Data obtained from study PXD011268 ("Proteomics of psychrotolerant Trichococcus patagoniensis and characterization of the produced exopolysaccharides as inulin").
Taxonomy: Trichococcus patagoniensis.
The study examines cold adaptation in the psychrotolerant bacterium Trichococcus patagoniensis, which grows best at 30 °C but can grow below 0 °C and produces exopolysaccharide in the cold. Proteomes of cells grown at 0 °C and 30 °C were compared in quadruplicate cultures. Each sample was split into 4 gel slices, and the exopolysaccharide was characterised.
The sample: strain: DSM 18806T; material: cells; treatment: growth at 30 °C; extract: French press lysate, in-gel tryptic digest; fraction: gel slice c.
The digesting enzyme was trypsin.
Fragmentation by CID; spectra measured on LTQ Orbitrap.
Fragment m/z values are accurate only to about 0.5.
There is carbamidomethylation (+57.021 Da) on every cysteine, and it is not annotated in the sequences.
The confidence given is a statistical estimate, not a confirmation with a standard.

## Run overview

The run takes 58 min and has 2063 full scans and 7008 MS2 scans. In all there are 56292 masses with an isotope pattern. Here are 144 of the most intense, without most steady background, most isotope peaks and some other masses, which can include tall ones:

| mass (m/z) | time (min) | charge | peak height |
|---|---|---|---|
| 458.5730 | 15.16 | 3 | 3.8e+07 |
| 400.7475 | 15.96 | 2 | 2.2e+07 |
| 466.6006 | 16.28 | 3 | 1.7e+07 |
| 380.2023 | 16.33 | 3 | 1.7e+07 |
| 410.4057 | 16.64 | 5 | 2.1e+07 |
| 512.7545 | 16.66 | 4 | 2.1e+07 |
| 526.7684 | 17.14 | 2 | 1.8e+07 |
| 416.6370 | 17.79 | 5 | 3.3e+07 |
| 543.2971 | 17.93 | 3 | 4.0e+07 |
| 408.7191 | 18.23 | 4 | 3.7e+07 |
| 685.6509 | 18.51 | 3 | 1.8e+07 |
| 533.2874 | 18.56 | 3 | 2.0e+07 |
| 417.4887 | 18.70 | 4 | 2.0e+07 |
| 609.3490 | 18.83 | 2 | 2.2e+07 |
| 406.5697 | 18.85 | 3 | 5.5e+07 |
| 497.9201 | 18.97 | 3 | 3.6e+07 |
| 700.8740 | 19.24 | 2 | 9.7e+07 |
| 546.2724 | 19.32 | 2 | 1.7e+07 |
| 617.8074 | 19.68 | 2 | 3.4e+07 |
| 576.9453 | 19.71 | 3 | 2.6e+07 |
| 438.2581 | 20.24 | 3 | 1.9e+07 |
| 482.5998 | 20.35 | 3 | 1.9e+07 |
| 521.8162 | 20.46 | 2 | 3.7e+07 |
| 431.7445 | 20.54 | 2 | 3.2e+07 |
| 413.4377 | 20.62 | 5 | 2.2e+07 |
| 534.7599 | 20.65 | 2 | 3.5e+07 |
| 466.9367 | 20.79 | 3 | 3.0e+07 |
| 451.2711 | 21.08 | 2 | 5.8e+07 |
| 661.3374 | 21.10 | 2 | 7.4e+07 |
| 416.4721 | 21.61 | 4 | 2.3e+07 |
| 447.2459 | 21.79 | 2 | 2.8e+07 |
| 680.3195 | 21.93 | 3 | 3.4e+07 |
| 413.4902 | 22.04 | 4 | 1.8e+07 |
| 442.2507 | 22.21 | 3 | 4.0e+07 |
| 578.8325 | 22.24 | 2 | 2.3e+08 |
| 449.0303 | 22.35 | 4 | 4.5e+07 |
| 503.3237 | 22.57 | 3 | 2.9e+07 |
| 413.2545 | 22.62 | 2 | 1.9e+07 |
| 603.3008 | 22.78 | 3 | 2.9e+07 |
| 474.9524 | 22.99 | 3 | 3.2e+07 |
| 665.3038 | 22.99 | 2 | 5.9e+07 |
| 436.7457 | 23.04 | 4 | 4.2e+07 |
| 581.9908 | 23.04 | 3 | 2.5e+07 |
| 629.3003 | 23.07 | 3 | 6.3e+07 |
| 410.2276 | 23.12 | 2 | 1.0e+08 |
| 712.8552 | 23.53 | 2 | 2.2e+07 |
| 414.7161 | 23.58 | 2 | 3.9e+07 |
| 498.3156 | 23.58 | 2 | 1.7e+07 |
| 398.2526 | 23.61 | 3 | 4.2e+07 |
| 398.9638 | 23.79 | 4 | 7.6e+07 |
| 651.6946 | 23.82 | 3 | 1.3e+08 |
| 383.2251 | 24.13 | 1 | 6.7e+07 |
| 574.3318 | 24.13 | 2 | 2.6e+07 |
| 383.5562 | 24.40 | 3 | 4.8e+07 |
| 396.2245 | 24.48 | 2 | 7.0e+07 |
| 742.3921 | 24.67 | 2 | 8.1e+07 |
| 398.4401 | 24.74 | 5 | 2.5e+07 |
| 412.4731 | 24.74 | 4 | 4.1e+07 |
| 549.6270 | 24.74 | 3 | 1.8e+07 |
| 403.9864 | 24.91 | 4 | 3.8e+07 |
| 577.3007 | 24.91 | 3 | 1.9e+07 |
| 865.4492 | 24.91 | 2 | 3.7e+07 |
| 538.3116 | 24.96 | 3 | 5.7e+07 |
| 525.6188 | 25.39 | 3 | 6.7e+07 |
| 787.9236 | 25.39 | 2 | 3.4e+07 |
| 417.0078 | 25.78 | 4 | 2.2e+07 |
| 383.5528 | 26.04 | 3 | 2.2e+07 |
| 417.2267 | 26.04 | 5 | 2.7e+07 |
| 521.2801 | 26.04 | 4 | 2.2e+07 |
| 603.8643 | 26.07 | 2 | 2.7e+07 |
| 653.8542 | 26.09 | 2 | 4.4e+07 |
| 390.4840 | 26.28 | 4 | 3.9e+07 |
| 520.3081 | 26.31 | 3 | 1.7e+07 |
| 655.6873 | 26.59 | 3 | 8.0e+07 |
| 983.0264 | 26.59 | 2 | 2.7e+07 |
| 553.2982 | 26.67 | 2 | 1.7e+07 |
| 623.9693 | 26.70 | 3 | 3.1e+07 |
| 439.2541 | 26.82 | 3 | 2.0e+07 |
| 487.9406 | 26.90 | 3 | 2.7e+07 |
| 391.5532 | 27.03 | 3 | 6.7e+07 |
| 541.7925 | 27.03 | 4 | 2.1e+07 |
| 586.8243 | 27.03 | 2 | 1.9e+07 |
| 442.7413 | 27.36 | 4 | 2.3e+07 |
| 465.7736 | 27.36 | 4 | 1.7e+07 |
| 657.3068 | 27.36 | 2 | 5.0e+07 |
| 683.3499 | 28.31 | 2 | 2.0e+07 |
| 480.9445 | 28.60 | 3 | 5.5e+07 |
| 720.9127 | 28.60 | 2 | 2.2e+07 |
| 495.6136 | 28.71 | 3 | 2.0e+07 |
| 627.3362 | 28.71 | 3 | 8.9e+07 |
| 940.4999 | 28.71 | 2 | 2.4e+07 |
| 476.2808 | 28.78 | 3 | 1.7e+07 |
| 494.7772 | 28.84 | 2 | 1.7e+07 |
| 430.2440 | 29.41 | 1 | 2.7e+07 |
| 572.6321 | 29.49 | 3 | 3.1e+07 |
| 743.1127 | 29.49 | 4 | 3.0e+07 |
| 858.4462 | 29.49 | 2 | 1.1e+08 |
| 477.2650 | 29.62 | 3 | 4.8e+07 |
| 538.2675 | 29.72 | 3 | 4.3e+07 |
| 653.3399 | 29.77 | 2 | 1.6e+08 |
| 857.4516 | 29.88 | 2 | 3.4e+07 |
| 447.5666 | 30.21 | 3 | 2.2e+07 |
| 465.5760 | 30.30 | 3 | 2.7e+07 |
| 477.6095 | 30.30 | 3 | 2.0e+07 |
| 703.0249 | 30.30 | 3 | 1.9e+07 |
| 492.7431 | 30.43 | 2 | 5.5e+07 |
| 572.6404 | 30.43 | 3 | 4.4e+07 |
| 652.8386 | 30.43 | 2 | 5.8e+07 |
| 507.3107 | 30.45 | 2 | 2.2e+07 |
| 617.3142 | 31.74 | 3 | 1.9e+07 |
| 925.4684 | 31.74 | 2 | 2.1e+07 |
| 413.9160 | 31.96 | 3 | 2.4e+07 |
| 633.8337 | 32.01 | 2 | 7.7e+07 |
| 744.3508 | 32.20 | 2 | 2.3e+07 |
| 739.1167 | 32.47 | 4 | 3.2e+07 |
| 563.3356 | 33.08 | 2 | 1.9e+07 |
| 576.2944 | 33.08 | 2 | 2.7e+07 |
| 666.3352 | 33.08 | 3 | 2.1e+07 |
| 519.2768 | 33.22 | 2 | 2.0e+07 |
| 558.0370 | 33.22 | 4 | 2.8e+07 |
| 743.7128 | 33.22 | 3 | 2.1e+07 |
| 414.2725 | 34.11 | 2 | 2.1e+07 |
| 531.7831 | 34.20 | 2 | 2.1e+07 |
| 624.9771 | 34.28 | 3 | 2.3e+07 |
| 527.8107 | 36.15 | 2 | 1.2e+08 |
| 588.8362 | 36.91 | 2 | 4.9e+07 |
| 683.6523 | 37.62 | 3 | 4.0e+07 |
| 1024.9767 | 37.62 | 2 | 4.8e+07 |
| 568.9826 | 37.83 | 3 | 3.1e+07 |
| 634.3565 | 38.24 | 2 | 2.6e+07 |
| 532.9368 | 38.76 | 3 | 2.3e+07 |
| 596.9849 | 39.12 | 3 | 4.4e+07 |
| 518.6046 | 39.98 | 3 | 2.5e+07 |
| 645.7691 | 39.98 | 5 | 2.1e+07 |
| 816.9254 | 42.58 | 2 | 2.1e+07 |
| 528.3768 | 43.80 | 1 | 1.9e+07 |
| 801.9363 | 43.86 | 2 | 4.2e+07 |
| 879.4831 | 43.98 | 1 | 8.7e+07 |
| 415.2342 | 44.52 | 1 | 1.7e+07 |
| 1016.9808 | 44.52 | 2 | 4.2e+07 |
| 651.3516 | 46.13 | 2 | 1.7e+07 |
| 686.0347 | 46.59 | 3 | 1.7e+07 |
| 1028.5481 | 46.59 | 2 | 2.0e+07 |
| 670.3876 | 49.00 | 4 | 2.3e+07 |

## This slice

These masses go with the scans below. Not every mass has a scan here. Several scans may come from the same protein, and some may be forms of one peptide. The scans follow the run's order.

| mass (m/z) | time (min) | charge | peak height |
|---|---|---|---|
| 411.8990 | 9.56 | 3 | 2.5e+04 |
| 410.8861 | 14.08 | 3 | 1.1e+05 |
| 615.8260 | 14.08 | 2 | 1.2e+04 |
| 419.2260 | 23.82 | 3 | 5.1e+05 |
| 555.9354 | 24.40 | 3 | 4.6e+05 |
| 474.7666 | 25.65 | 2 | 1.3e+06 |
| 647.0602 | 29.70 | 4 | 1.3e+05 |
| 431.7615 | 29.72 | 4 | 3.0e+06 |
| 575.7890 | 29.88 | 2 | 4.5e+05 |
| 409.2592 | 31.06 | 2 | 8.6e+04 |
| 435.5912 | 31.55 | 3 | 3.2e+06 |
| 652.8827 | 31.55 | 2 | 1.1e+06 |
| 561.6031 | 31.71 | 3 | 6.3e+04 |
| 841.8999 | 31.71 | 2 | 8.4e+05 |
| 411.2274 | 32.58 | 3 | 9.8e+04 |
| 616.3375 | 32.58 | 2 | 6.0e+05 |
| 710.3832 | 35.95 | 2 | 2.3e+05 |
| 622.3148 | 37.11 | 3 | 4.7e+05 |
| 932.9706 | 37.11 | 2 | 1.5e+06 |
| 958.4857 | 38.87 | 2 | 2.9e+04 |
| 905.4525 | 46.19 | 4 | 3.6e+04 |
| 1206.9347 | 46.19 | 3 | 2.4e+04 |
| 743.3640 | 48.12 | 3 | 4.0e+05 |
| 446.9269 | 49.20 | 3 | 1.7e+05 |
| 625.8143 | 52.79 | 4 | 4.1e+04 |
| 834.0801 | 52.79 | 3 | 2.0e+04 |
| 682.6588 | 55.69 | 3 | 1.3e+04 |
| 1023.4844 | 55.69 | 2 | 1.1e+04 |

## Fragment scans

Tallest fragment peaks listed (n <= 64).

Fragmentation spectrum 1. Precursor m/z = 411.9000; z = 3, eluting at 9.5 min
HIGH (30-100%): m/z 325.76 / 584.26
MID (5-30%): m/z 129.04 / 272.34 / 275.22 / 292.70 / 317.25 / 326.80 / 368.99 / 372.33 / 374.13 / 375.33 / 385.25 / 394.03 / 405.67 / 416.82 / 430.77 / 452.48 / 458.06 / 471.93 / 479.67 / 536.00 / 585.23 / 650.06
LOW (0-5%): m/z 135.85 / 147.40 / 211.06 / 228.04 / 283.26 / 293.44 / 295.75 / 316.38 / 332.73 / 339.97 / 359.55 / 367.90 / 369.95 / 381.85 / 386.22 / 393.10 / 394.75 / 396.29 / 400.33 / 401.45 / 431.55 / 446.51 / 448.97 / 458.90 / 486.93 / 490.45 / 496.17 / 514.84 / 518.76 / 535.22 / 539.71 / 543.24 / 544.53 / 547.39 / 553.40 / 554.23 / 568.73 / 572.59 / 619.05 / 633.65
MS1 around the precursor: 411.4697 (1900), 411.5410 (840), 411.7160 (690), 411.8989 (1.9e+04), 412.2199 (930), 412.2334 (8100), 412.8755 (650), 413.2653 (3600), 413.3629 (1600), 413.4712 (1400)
Peptide candidates:
  YKKDDPIVQK (prob. 99%)
Protein: Putative NBD/HSP70 family sugar kinase (C8U37_104106, A0A2T5INT3)
Peak labels: 584.26 [y(5)], 292.70 [y(5)²⁺], 471.93 [y(8)²⁺], 650.06 [b(5)], 325.76 [b(5)²⁺], 430.77 [b(7)²⁺], 374.13 [y(3) or b(6)²⁺], 585.23 [y(5) 13C]

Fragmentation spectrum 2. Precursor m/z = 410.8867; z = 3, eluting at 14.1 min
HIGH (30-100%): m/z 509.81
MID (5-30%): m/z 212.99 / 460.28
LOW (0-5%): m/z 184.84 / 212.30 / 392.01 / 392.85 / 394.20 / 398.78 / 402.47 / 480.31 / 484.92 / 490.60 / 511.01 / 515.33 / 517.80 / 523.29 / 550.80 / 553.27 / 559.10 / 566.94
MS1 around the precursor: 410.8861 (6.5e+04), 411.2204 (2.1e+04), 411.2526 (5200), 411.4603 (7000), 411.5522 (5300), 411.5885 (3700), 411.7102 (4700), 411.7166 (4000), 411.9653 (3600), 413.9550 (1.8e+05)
Peptide candidates:
  LVVSDADEARR (prob. 99%)
Protein: Myo-inositol-1(Or 4)-monophosphatase (C8U37_101222, A0A2T5IRD6)
Peak labels: 460.28 [y(8)²⁺], 509.81 [y(9)²⁺], 559.10 [y(10)²⁺], 212.99 [b(2)], 184.84 [a(2)]

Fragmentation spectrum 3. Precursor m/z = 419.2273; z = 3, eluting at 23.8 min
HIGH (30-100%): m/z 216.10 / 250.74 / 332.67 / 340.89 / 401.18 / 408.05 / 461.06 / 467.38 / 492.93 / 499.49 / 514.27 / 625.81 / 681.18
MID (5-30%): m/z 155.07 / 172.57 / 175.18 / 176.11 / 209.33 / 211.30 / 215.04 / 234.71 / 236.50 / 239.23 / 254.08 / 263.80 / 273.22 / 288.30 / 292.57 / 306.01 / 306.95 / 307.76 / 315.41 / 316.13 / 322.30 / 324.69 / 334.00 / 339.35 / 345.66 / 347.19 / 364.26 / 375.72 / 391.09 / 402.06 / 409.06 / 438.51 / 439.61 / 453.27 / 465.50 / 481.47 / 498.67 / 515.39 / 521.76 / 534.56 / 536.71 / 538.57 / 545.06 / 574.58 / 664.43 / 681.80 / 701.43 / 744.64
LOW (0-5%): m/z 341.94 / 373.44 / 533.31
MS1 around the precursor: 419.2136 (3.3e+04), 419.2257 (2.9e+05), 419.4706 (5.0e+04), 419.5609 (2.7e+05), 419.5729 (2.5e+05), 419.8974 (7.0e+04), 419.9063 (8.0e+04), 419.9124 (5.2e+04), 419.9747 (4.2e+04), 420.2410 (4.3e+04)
Peptide candidates: not identified

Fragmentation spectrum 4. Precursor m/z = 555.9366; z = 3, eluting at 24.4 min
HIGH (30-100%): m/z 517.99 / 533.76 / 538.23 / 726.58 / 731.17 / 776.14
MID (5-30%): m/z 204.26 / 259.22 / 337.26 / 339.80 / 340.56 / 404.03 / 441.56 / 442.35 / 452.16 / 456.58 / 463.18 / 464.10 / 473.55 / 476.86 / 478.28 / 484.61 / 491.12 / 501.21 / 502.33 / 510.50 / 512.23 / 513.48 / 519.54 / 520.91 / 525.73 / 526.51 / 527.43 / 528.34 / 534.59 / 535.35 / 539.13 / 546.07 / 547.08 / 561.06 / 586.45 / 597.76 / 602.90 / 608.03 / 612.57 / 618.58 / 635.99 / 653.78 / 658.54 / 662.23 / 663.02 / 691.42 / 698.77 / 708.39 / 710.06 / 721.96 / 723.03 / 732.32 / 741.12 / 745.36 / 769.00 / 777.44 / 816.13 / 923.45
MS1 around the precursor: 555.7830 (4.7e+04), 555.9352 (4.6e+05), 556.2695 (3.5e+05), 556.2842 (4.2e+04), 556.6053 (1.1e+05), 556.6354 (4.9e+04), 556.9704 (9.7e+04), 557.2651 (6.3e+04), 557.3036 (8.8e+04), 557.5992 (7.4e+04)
Peptide candidates: unknown

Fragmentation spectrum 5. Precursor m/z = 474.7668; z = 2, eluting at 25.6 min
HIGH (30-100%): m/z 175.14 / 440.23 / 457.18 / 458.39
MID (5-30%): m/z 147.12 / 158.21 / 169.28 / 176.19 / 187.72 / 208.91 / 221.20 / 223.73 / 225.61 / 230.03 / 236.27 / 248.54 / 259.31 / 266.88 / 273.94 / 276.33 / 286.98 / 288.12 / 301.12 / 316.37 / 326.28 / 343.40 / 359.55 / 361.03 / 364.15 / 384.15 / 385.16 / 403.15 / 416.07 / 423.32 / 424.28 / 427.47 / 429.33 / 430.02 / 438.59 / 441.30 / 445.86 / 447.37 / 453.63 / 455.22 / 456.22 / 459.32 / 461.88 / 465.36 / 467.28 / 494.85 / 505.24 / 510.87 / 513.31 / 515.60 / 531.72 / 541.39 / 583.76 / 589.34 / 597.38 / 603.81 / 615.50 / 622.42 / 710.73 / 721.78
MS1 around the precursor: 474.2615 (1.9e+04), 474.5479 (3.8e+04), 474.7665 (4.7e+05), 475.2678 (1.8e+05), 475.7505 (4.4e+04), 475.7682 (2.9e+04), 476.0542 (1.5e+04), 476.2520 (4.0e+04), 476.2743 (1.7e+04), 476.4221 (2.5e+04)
Peptide candidates: no peptide assigned

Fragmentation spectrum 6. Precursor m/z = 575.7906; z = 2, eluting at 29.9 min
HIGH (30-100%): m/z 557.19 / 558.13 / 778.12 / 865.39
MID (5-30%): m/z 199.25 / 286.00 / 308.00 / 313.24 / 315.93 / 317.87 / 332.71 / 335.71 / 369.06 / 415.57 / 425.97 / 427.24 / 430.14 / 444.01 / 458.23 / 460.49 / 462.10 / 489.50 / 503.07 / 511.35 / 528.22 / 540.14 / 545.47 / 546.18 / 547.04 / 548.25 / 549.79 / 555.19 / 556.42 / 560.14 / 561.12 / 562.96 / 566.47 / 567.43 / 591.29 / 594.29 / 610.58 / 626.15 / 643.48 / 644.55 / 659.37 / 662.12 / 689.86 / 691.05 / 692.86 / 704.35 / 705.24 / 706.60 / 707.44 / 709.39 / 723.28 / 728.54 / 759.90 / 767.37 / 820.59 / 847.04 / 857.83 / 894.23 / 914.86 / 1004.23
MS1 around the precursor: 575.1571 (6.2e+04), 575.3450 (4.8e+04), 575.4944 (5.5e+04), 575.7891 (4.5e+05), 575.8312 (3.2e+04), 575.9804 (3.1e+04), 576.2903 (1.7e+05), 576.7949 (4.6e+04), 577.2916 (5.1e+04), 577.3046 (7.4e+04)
Peptide candidates:
  DGLSAFADVQK (prob. 99%)
Protein: Glycerol dehydrogenase (C8U37_10421, A0A2T5INH3)
Peak labels: 560.14 [y(5)], 707.44 [y(6)], 778.12 [y(7)], 865.39 [y(8)], 286.00 [b(3)], 444.01 [b(5)], 591.29 [b(6)], 662.12 [b(7)], 1004.23 [b(10)], 425.97 [b(5)-H2O], 566.47 [precursor-H2O²⁺], 561.12 [y(5) 13C]

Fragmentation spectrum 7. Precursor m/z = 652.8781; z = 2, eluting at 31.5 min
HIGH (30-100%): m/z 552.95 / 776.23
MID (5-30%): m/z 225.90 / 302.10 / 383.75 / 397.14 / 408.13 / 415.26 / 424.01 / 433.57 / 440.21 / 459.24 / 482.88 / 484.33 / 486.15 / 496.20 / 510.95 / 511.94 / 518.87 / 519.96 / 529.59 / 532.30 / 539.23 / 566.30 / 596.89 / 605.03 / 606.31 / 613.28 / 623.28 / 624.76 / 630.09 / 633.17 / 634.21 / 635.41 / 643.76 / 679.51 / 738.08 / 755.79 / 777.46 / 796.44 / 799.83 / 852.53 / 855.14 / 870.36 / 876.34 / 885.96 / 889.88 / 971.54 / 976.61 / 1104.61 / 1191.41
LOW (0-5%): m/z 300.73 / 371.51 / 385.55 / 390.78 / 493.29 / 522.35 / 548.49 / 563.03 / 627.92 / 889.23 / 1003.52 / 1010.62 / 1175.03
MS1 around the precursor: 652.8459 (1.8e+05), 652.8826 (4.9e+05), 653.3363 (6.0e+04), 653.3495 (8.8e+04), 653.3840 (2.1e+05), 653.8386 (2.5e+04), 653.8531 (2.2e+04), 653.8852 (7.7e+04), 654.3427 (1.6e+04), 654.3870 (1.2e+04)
Peptide candidates:
  SLTNIPFVTGKK (prob. 90%)
Protein: Phosphoserine aminotransferase (serC, A0A2T5IN74)
Peak labels: 532.30 [y(5)], 679.51 [y(6)], 776.23 [y(7)], 1003.52 [y(9)], 1104.61 [y(10)], 552.95 [y(10)²⁺], 302.10 [b(3)], 415.26 [y(4)-H2O], 643.76 [precursor-H2O²⁺]

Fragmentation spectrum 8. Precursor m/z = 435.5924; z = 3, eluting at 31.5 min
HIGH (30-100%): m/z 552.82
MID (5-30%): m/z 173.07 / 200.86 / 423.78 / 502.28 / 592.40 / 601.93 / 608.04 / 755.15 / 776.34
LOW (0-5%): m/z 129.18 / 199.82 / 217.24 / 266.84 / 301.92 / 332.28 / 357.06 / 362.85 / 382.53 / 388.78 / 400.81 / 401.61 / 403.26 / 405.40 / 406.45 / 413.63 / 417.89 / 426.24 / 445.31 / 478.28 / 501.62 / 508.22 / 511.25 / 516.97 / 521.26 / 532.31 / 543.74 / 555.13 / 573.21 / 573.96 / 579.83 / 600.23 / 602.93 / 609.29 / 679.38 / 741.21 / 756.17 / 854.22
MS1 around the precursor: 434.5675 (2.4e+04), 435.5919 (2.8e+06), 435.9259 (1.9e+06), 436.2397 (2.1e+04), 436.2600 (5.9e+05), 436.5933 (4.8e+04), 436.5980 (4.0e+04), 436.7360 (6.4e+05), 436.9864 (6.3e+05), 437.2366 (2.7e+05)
Same neutral mass as scan 7, at another charge and at about the same time. Recurring here: that scan's y(5), y(7) and y(10)²⁺.
Peptide candidates:
  SLTNIPFVTGKK (prob. 99%)
Protein: Phosphoserine aminotransferase (serC, A0A2T5IN74)
Peak labels: 217.24 [y(4)²⁺], 532.31 [y(5)], 776.34 [y(7)], 388.78 [y(7)²⁺], 445.31 [y(8)²⁺], 502.28 [y(9)²⁺], 552.82 [y(10)²⁺], 200.86 [b(2)], 543.74 [y(10)-H2O²⁺], 511.25 [b(5)-H2O], 755.15 [b(7)-H2O], 173.07 [a(2)], 756.17 [b(7)-H2O 13C]

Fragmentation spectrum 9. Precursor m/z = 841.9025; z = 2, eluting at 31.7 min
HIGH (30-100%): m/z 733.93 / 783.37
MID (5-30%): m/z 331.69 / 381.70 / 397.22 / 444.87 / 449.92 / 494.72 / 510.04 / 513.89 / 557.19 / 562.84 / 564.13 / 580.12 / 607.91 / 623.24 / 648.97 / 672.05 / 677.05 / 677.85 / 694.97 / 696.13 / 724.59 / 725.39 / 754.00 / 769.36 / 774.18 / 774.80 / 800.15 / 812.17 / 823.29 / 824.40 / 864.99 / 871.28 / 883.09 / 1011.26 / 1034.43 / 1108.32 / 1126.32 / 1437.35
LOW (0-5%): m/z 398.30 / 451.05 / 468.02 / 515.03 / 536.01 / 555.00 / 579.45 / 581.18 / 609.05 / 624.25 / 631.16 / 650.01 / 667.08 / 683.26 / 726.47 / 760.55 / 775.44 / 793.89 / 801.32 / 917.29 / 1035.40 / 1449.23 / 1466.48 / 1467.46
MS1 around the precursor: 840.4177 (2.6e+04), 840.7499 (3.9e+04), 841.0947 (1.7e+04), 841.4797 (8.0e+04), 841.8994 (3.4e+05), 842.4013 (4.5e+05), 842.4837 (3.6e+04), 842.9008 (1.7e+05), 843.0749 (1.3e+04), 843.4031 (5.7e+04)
Peptide candidates:
  ELDSGFYAKDPNEVV (prob. 99%)
Protein: Collagenase-like PrtC family protease (C8U37_103152, A0A2T5IPL4)
Peak labels: 557.19 [y(5)], 672.05 [y(6)], 800.15 [y(7)], 871.28 [y(8)], 1034.43 [y(9)], 444.87 [b(4)], 648.97 [b(6)], 812.17 [b(7)], 883.09 [b(8)], 1011.26 [b(9)], 1126.32 [b(10)], 1466.48 [b(13)], 733.93 [b(13)²⁺], 783.37 [b(14)²⁺], 631.16 [b(6)-H2O], 864.99 [b(8)-H2O], 1108.32 [b(10)-H2O], 650.01 [b(6) 13C], 801.32 [y(7) 13C], 1035.40 [y(9) 13C], 1467.46 [b(13) 13C]

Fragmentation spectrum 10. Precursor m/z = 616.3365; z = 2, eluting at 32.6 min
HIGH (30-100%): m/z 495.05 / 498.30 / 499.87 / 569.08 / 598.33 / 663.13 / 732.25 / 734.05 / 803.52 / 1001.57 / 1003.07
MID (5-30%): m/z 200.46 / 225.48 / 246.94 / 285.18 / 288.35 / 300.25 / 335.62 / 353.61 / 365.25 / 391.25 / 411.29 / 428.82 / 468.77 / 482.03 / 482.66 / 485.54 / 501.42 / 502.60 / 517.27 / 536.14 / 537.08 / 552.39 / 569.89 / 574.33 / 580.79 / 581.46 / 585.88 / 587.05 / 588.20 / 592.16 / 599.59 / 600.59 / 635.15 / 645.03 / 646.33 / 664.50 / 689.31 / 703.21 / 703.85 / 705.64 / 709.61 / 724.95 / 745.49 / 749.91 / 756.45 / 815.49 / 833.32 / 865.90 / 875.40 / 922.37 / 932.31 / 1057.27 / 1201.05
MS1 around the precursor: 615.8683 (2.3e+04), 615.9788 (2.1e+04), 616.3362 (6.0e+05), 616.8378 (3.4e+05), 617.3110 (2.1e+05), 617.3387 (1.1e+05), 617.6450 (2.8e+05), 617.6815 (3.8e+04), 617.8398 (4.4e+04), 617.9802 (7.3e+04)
Peptide candidates:
  VEAEAYAPLLR (prob. 99%)
Protein: Alpha/beta hydrolase family protein (C8U37_10624, A0A2T5IM47)
Peak labels: 498.30 [y(4)], 569.08 [y(5)], 285.18 [y(5)²⁺], 732.25 [y(6)], 803.52 [y(7)], 932.31 [y(8)], 1003.07 [y(9)], 428.82 [b(4)], 499.87 [b(5)], 663.13 [b(6)], 734.05 [b(7)], 1057.27 [b(10)], 482.03 [b(5)-H2O], 645.03 [b(6)-H2O], 569.89 [y(5) 13C]

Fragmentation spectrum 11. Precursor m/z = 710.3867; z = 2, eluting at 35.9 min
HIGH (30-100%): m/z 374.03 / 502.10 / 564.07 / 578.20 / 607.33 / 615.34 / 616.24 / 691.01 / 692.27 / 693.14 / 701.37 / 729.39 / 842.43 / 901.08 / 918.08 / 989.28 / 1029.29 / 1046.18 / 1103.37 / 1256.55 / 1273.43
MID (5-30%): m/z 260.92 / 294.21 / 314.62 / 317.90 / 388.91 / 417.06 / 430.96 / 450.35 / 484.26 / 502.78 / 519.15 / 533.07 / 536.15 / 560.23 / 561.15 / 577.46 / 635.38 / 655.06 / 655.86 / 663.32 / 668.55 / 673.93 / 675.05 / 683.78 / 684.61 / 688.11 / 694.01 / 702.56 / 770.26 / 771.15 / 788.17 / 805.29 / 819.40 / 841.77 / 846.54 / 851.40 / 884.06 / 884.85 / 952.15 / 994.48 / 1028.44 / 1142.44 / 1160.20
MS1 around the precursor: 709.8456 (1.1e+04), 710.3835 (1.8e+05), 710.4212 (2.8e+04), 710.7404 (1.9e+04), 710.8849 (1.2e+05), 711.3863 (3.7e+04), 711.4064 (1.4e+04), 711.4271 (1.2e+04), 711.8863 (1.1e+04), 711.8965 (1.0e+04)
Peptide candidates:
  STQNFLNIQNLK (prob. 99%)
Protein: Putative NBD/HSP70 family sugar kinase (C8U37_104106, A0A2T5INT3)
Peak labels: 374.03 [y(3)], 502.10 [y(4)], 615.34 [y(5)], 729.39 [y(6)], 842.43 [y(7)], 989.28 [y(8)], 1103.37 [y(9)], 616.24 [y(10)²⁺], 430.96 [b(4)], 578.20 [b(5)], 691.01 [b(6)], 805.29 [b(7)], 918.08 [b(8)], 1046.18 [b(9)], 1160.20 [b(10)], 1273.43 [b(11)], 560.23 [b(5)-H2O], 788.17 [b(7)-NH3], 1028.44 [b(9)-H2O], 1142.44 [b(10)-H2O], 701.37 [precursor-H2O²⁺]

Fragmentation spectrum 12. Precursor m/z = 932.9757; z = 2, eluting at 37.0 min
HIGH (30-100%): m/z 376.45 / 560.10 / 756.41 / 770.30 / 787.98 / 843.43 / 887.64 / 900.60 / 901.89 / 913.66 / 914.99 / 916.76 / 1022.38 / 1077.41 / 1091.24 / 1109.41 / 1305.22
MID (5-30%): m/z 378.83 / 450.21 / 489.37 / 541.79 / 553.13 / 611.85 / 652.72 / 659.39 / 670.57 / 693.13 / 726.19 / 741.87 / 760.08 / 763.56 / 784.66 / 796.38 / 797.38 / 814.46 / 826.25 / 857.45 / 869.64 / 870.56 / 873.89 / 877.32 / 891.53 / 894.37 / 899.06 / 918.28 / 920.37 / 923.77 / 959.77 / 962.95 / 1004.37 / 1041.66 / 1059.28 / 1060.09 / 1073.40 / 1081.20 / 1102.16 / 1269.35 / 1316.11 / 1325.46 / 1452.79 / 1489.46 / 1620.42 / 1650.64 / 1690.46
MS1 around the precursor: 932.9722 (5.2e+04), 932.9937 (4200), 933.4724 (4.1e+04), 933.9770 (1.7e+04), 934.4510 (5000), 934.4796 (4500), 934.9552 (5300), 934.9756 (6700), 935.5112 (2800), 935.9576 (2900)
Peptide candidates:
  TIEESDLFSSPVAINSR (prob. 99%)
Protein: Phosphoserine aminotransferase (serC, A0A2T5IN74)
Peak labels: 489.37 [y(4)], 659.39 [y(6)], 756.41 [y(7)], 843.43 [y(8)], 1077.41 [y(10)], 1650.64 [y(15)], 787.98 [b(7)], 1022.38 [b(9)], 1109.41 [b(10)], 1489.46 [b(14)], 770.30 [b(7)-H2O], 1004.37 [b(9)-H2O], 760.08 [a(7)], 560.10 [y(5) or b(5)], 826.25 [y(8)-NH3 or y(15)²⁺], 1305.22 [y(12) or b(12)], 923.77 [precursor-H2O²⁺]

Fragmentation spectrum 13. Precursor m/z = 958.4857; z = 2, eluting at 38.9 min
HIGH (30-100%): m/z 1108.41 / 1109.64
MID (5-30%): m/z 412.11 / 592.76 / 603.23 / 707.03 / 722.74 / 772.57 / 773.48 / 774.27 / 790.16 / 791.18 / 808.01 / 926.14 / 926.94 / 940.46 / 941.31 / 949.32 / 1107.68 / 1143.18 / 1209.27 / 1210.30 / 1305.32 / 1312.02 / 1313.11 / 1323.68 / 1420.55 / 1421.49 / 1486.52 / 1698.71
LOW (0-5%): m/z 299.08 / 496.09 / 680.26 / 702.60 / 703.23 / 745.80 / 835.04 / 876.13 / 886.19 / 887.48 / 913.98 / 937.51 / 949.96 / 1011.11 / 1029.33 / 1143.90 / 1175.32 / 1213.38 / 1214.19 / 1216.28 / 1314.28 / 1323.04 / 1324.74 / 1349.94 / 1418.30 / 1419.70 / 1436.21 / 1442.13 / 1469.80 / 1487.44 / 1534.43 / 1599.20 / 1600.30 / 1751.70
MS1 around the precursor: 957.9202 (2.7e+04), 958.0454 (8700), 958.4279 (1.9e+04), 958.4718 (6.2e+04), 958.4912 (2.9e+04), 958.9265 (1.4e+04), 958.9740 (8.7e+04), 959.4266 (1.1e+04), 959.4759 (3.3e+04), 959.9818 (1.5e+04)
Peptide candidates:
  NDSLYNTPPSFSIYVAK (prob. 90%)
Protein: Phosphoserine aminotransferase (serC, A0A2T5IN74)
Peak labels: 680.26 [y(6)], 1108.41 [y(10)], 1209.27 [y(11)], 1323.68 [y(12)], 1486.52 [y(13)], 707.03 [b(6)], 808.01 [b(7)], 1698.71 [b(15)], 412.11 [b(4)-H2O], 790.16 [b(7)-H2O], 791.18 [b(7)-NH3], 1305.32 [b(12)-H2O], 1751.70 [b(16)-H2O], 949.32 [precursor-H2O²⁺], 1210.30 [y(11) 13C], 1324.74 [y(12) 13C], 1487.44 [y(13) 13C]

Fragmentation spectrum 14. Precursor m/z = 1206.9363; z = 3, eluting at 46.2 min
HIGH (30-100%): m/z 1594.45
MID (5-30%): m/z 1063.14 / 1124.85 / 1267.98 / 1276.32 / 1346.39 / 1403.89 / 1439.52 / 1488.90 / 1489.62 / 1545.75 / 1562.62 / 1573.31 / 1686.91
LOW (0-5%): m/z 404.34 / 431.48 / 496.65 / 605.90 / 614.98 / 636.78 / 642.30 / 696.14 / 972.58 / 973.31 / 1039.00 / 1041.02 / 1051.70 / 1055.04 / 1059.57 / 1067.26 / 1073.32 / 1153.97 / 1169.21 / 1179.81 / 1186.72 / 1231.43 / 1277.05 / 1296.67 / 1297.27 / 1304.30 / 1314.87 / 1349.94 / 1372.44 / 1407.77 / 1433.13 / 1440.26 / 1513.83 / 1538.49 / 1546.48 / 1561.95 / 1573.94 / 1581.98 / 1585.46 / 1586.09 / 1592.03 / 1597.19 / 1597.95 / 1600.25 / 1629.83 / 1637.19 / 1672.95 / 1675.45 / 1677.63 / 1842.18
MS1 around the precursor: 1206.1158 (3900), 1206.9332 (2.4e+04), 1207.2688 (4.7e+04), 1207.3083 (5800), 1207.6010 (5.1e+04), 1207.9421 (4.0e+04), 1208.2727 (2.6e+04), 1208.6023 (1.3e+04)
Peptide candidates:
  FVNAPIVADM[Oxidation]SSNILSNRYDVNDFGLIYAGAQK (prob. 99%)
Protein: Phosphoserine aminotransferase (serC, A0A2T5IN74)
Peak labels: 1296.67 [y(12)], 972.58 [y(17)²⁺], 1403.89 [y(25)²⁺], 1439.52 [y(26)²⁺], 1545.75 [y(28)²⁺], 1594.45 [y(29)²⁺], 1629.83 [y(30)²⁺], 1686.91 [y(31)²⁺], 1124.85 [y(31)³⁺], 642.30 [b(6)], 1055.04 [b(19)²⁺], 1573.31 [b(28)²⁺], 1585.46 [y(29)-H2O²⁺]

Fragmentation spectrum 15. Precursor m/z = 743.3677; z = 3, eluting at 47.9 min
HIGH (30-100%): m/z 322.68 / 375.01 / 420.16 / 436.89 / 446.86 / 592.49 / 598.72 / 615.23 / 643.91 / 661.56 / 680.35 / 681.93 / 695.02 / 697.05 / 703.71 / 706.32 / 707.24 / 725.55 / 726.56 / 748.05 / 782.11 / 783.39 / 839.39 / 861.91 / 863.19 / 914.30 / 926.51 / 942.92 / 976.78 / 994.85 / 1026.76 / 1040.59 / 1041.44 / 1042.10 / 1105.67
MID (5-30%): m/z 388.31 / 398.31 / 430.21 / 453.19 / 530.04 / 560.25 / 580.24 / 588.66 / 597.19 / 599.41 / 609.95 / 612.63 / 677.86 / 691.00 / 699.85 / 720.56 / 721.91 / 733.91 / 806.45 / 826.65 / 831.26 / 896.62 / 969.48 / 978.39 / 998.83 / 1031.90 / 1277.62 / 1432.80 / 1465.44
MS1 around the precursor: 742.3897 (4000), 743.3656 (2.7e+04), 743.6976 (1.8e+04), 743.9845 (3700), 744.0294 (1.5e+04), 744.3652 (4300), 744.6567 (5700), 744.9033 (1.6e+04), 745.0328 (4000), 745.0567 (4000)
Peptide candidates: unknown

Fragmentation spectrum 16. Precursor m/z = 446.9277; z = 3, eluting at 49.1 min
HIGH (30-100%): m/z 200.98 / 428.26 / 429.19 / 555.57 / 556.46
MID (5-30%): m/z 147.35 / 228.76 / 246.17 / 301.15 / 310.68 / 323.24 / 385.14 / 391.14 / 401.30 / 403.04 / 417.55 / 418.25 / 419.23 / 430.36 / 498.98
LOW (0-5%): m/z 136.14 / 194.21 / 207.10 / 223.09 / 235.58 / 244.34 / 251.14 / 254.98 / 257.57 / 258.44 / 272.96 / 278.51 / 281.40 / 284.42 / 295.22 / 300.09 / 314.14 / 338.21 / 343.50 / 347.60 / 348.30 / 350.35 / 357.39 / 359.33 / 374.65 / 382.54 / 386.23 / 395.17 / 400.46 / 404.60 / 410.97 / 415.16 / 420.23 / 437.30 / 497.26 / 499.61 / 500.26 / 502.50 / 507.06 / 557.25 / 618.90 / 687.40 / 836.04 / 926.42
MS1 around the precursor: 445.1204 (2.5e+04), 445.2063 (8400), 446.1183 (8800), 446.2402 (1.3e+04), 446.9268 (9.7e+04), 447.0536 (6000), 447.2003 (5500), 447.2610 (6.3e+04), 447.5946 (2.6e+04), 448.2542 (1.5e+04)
Peptide candidates:
  DILAFYDILKK (prob. 90%)
Protein: Probable dual-specificity RNA methyltransferase RlmN (rlmN, A0A2T5IPN4)
Peak labels: 147.35 [y(1)], 926.42 [y(7)], 498.98 [y(8)²⁺], 555.57 [y(9)²⁺], 228.76 [b(2)], 395.17 [b(4)-H2O], 200.98 [a(2)], 314.14 [a(3)]

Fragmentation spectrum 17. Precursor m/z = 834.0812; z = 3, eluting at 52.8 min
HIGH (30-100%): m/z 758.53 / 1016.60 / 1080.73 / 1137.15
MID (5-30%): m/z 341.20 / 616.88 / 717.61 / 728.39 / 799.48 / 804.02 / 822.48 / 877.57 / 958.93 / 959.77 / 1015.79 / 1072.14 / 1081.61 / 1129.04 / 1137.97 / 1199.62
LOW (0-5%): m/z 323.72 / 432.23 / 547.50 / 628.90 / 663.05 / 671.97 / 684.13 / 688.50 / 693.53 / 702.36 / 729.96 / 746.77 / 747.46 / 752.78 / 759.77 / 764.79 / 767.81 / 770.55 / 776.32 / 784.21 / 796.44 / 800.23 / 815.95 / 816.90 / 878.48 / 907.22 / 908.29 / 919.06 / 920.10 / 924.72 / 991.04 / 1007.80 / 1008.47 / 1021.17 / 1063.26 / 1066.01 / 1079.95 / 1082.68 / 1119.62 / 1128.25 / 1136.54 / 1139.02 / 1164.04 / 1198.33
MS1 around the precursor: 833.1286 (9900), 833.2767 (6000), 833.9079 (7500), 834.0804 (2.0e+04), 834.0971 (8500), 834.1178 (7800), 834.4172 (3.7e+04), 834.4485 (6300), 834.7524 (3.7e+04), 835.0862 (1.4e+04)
Peptide candidates:
  NLLENYFNFIEKEEAVDKER (prob. 99%)
Protein: Collagenase-like PrtC family protease (C8U37_103152, A0A2T5IPL4)
Peak labels: 432.23 [y(3)], 616.88 [y(10)²⁺], 804.02 [y(13)²⁺], 877.57 [y(14)²⁺], 958.93 [y(15)²⁺], 1015.79 [y(16)²⁺], 1080.73 [y(17)²⁺], 1137.15 [y(18)²⁺], 758.53 [y(18)³⁺], 341.20 [b(3)], 747.46 [b(6)], 1008.47 [b(8)]

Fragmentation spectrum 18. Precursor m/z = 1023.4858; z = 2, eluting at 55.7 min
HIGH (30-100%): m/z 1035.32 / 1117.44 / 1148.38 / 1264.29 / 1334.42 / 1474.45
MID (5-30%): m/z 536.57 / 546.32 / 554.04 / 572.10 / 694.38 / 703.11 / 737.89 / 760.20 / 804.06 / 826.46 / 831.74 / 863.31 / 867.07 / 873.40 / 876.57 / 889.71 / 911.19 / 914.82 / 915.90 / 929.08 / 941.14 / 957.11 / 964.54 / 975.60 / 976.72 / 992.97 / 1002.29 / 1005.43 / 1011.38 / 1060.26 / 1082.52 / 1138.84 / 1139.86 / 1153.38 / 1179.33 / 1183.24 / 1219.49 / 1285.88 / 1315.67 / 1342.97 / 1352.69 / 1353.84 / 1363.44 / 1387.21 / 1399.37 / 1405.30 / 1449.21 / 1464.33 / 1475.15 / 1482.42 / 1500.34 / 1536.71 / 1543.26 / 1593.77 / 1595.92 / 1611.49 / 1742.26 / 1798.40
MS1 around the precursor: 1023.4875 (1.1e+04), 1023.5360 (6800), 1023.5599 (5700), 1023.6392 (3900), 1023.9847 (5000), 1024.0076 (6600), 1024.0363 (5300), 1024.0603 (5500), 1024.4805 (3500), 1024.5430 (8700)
Peptide candidates:
  FFASGMADALATCAEALATK (prob. 99%)
Protein: Glycerol dehydrogenase (C8U37_10421, A0A2T5INH3)
Peak labels: 703.11 [y(7)], 863.31 [y(8)], 964.54 [y(9)], 1035.32 [y(10)], 1148.38 [y(11)], 1219.49 [y(12)], 1334.42 [y(13)], 1405.30 [y(14)], 1536.71 [y(15)], 1593.77 [y(16)], 876.57 [y(18)²⁺], 1011.38 [b(10)], 1183.24 [b(12)]

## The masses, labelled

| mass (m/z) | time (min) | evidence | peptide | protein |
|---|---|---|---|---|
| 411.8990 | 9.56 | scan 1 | YKKDDPIVQK | Putative NBD/HSP70 family sugar kinase (A0A2T5INT3) |
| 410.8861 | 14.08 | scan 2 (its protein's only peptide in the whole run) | LVVSDADEARR | Myo-inositol-1(Or 4)-monophosphatase (A0A2T5IRD6) (rests on one peptide) |
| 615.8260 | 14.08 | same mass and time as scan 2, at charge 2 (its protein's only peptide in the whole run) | LVVSDADEARR | Myo-inositol-1(Or 4)-monophosphatase (A0A2T5IRD6) (rests on one peptide) |
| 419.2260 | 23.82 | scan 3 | not assigned | - |
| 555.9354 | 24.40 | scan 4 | not assigned | - |
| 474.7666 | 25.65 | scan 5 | not assigned | - |
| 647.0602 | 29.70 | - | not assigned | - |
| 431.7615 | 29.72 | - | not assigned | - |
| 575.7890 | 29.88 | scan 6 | DGLSAFADVQK | Glycerol dehydrogenase (A0A2T5INH3) |
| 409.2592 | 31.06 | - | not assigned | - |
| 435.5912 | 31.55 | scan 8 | SLTNIPFVTGKK | serC |
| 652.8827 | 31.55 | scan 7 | SLTNIPFVTGKK | serC |
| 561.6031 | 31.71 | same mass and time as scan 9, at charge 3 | ELDSGFYAKDPNEVV | Collagenase-like PrtC family protease (A0A2T5IPL4) |
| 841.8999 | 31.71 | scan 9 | ELDSGFYAKDPNEVV | Collagenase-like PrtC family protease (A0A2T5IPL4) |
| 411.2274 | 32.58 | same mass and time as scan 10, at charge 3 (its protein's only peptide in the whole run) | VEAEAYAPLLR | Alpha/beta hydrolase family protein (A0A2T5IM47) (rests on one peptide) |
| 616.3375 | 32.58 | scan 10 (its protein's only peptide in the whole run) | VEAEAYAPLLR | Alpha/beta hydrolase family protein (A0A2T5IM47) (rests on one peptide) |
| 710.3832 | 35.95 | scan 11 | STQNFLNIQNLK | Putative NBD/HSP70 family sugar kinase (A0A2T5INT3) |
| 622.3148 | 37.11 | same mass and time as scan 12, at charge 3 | TIEESDLFSSPVAINSR | serC |
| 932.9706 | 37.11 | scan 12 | TIEESDLFSSPVAINSR | serC |
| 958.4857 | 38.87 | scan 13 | NDSLYNTPPSFSIYVAK | serC |
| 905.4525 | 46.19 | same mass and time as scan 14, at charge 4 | FVNAPIVADM[Oxidation]SSNILSNRYDVNDFGLIYAGAQK | serC |
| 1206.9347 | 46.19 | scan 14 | FVNAPIVADM[Oxidation]SSNILSNRYDVNDFGLIYAGAQK | serC |
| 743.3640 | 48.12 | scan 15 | not assigned | - |
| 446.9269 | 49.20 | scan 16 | DILAFYDILKK | rlmN |
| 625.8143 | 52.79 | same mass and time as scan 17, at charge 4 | NLLENYFNFIEKEEAVDKER | Collagenase-like PrtC family protease (A0A2T5IPL4) |
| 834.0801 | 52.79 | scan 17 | NLLENYFNFIEKEEAVDKER | Collagenase-like PrtC family protease (A0A2T5IPL4) |
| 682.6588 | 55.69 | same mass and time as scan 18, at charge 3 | FFASGMADALATCAEALATK | Glycerol dehydrogenase (A0A2T5INH3) |
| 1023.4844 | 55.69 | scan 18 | FFASGMADALATCAEALATK | Glycerol dehydrogenase (A0A2T5INH3) |

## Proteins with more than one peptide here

- Scans 1 and 11: 2 peptides of Putative NBD/HSP70 family sugar kinase (C8U37_104106, A0A2T5INT3). These scans cover residues 286-295 and 369-380 of its 385 residues.
- Scans 6 and 18: 2 peptides of Glycerol dehydrogenase (C8U37_10421, A0A2T5INH3). These scans cover residues 163-182 and 212-222 of its 362 residues.
- Scans 7, 8, 12, 13 and 14: 4 peptides of Phosphoserine aminotransferase (serC, A0A2T5IN74). These scans cover residues 163-195, 230-246 and 275-303 of its 361 residues.
- Scans 9 and 17: 2 peptides of Collagenase-like PrtC family protease (C8U37_103152, A0A2T5IPL4). These scans cover residues 173-192 and 292-306 of its 306 residues.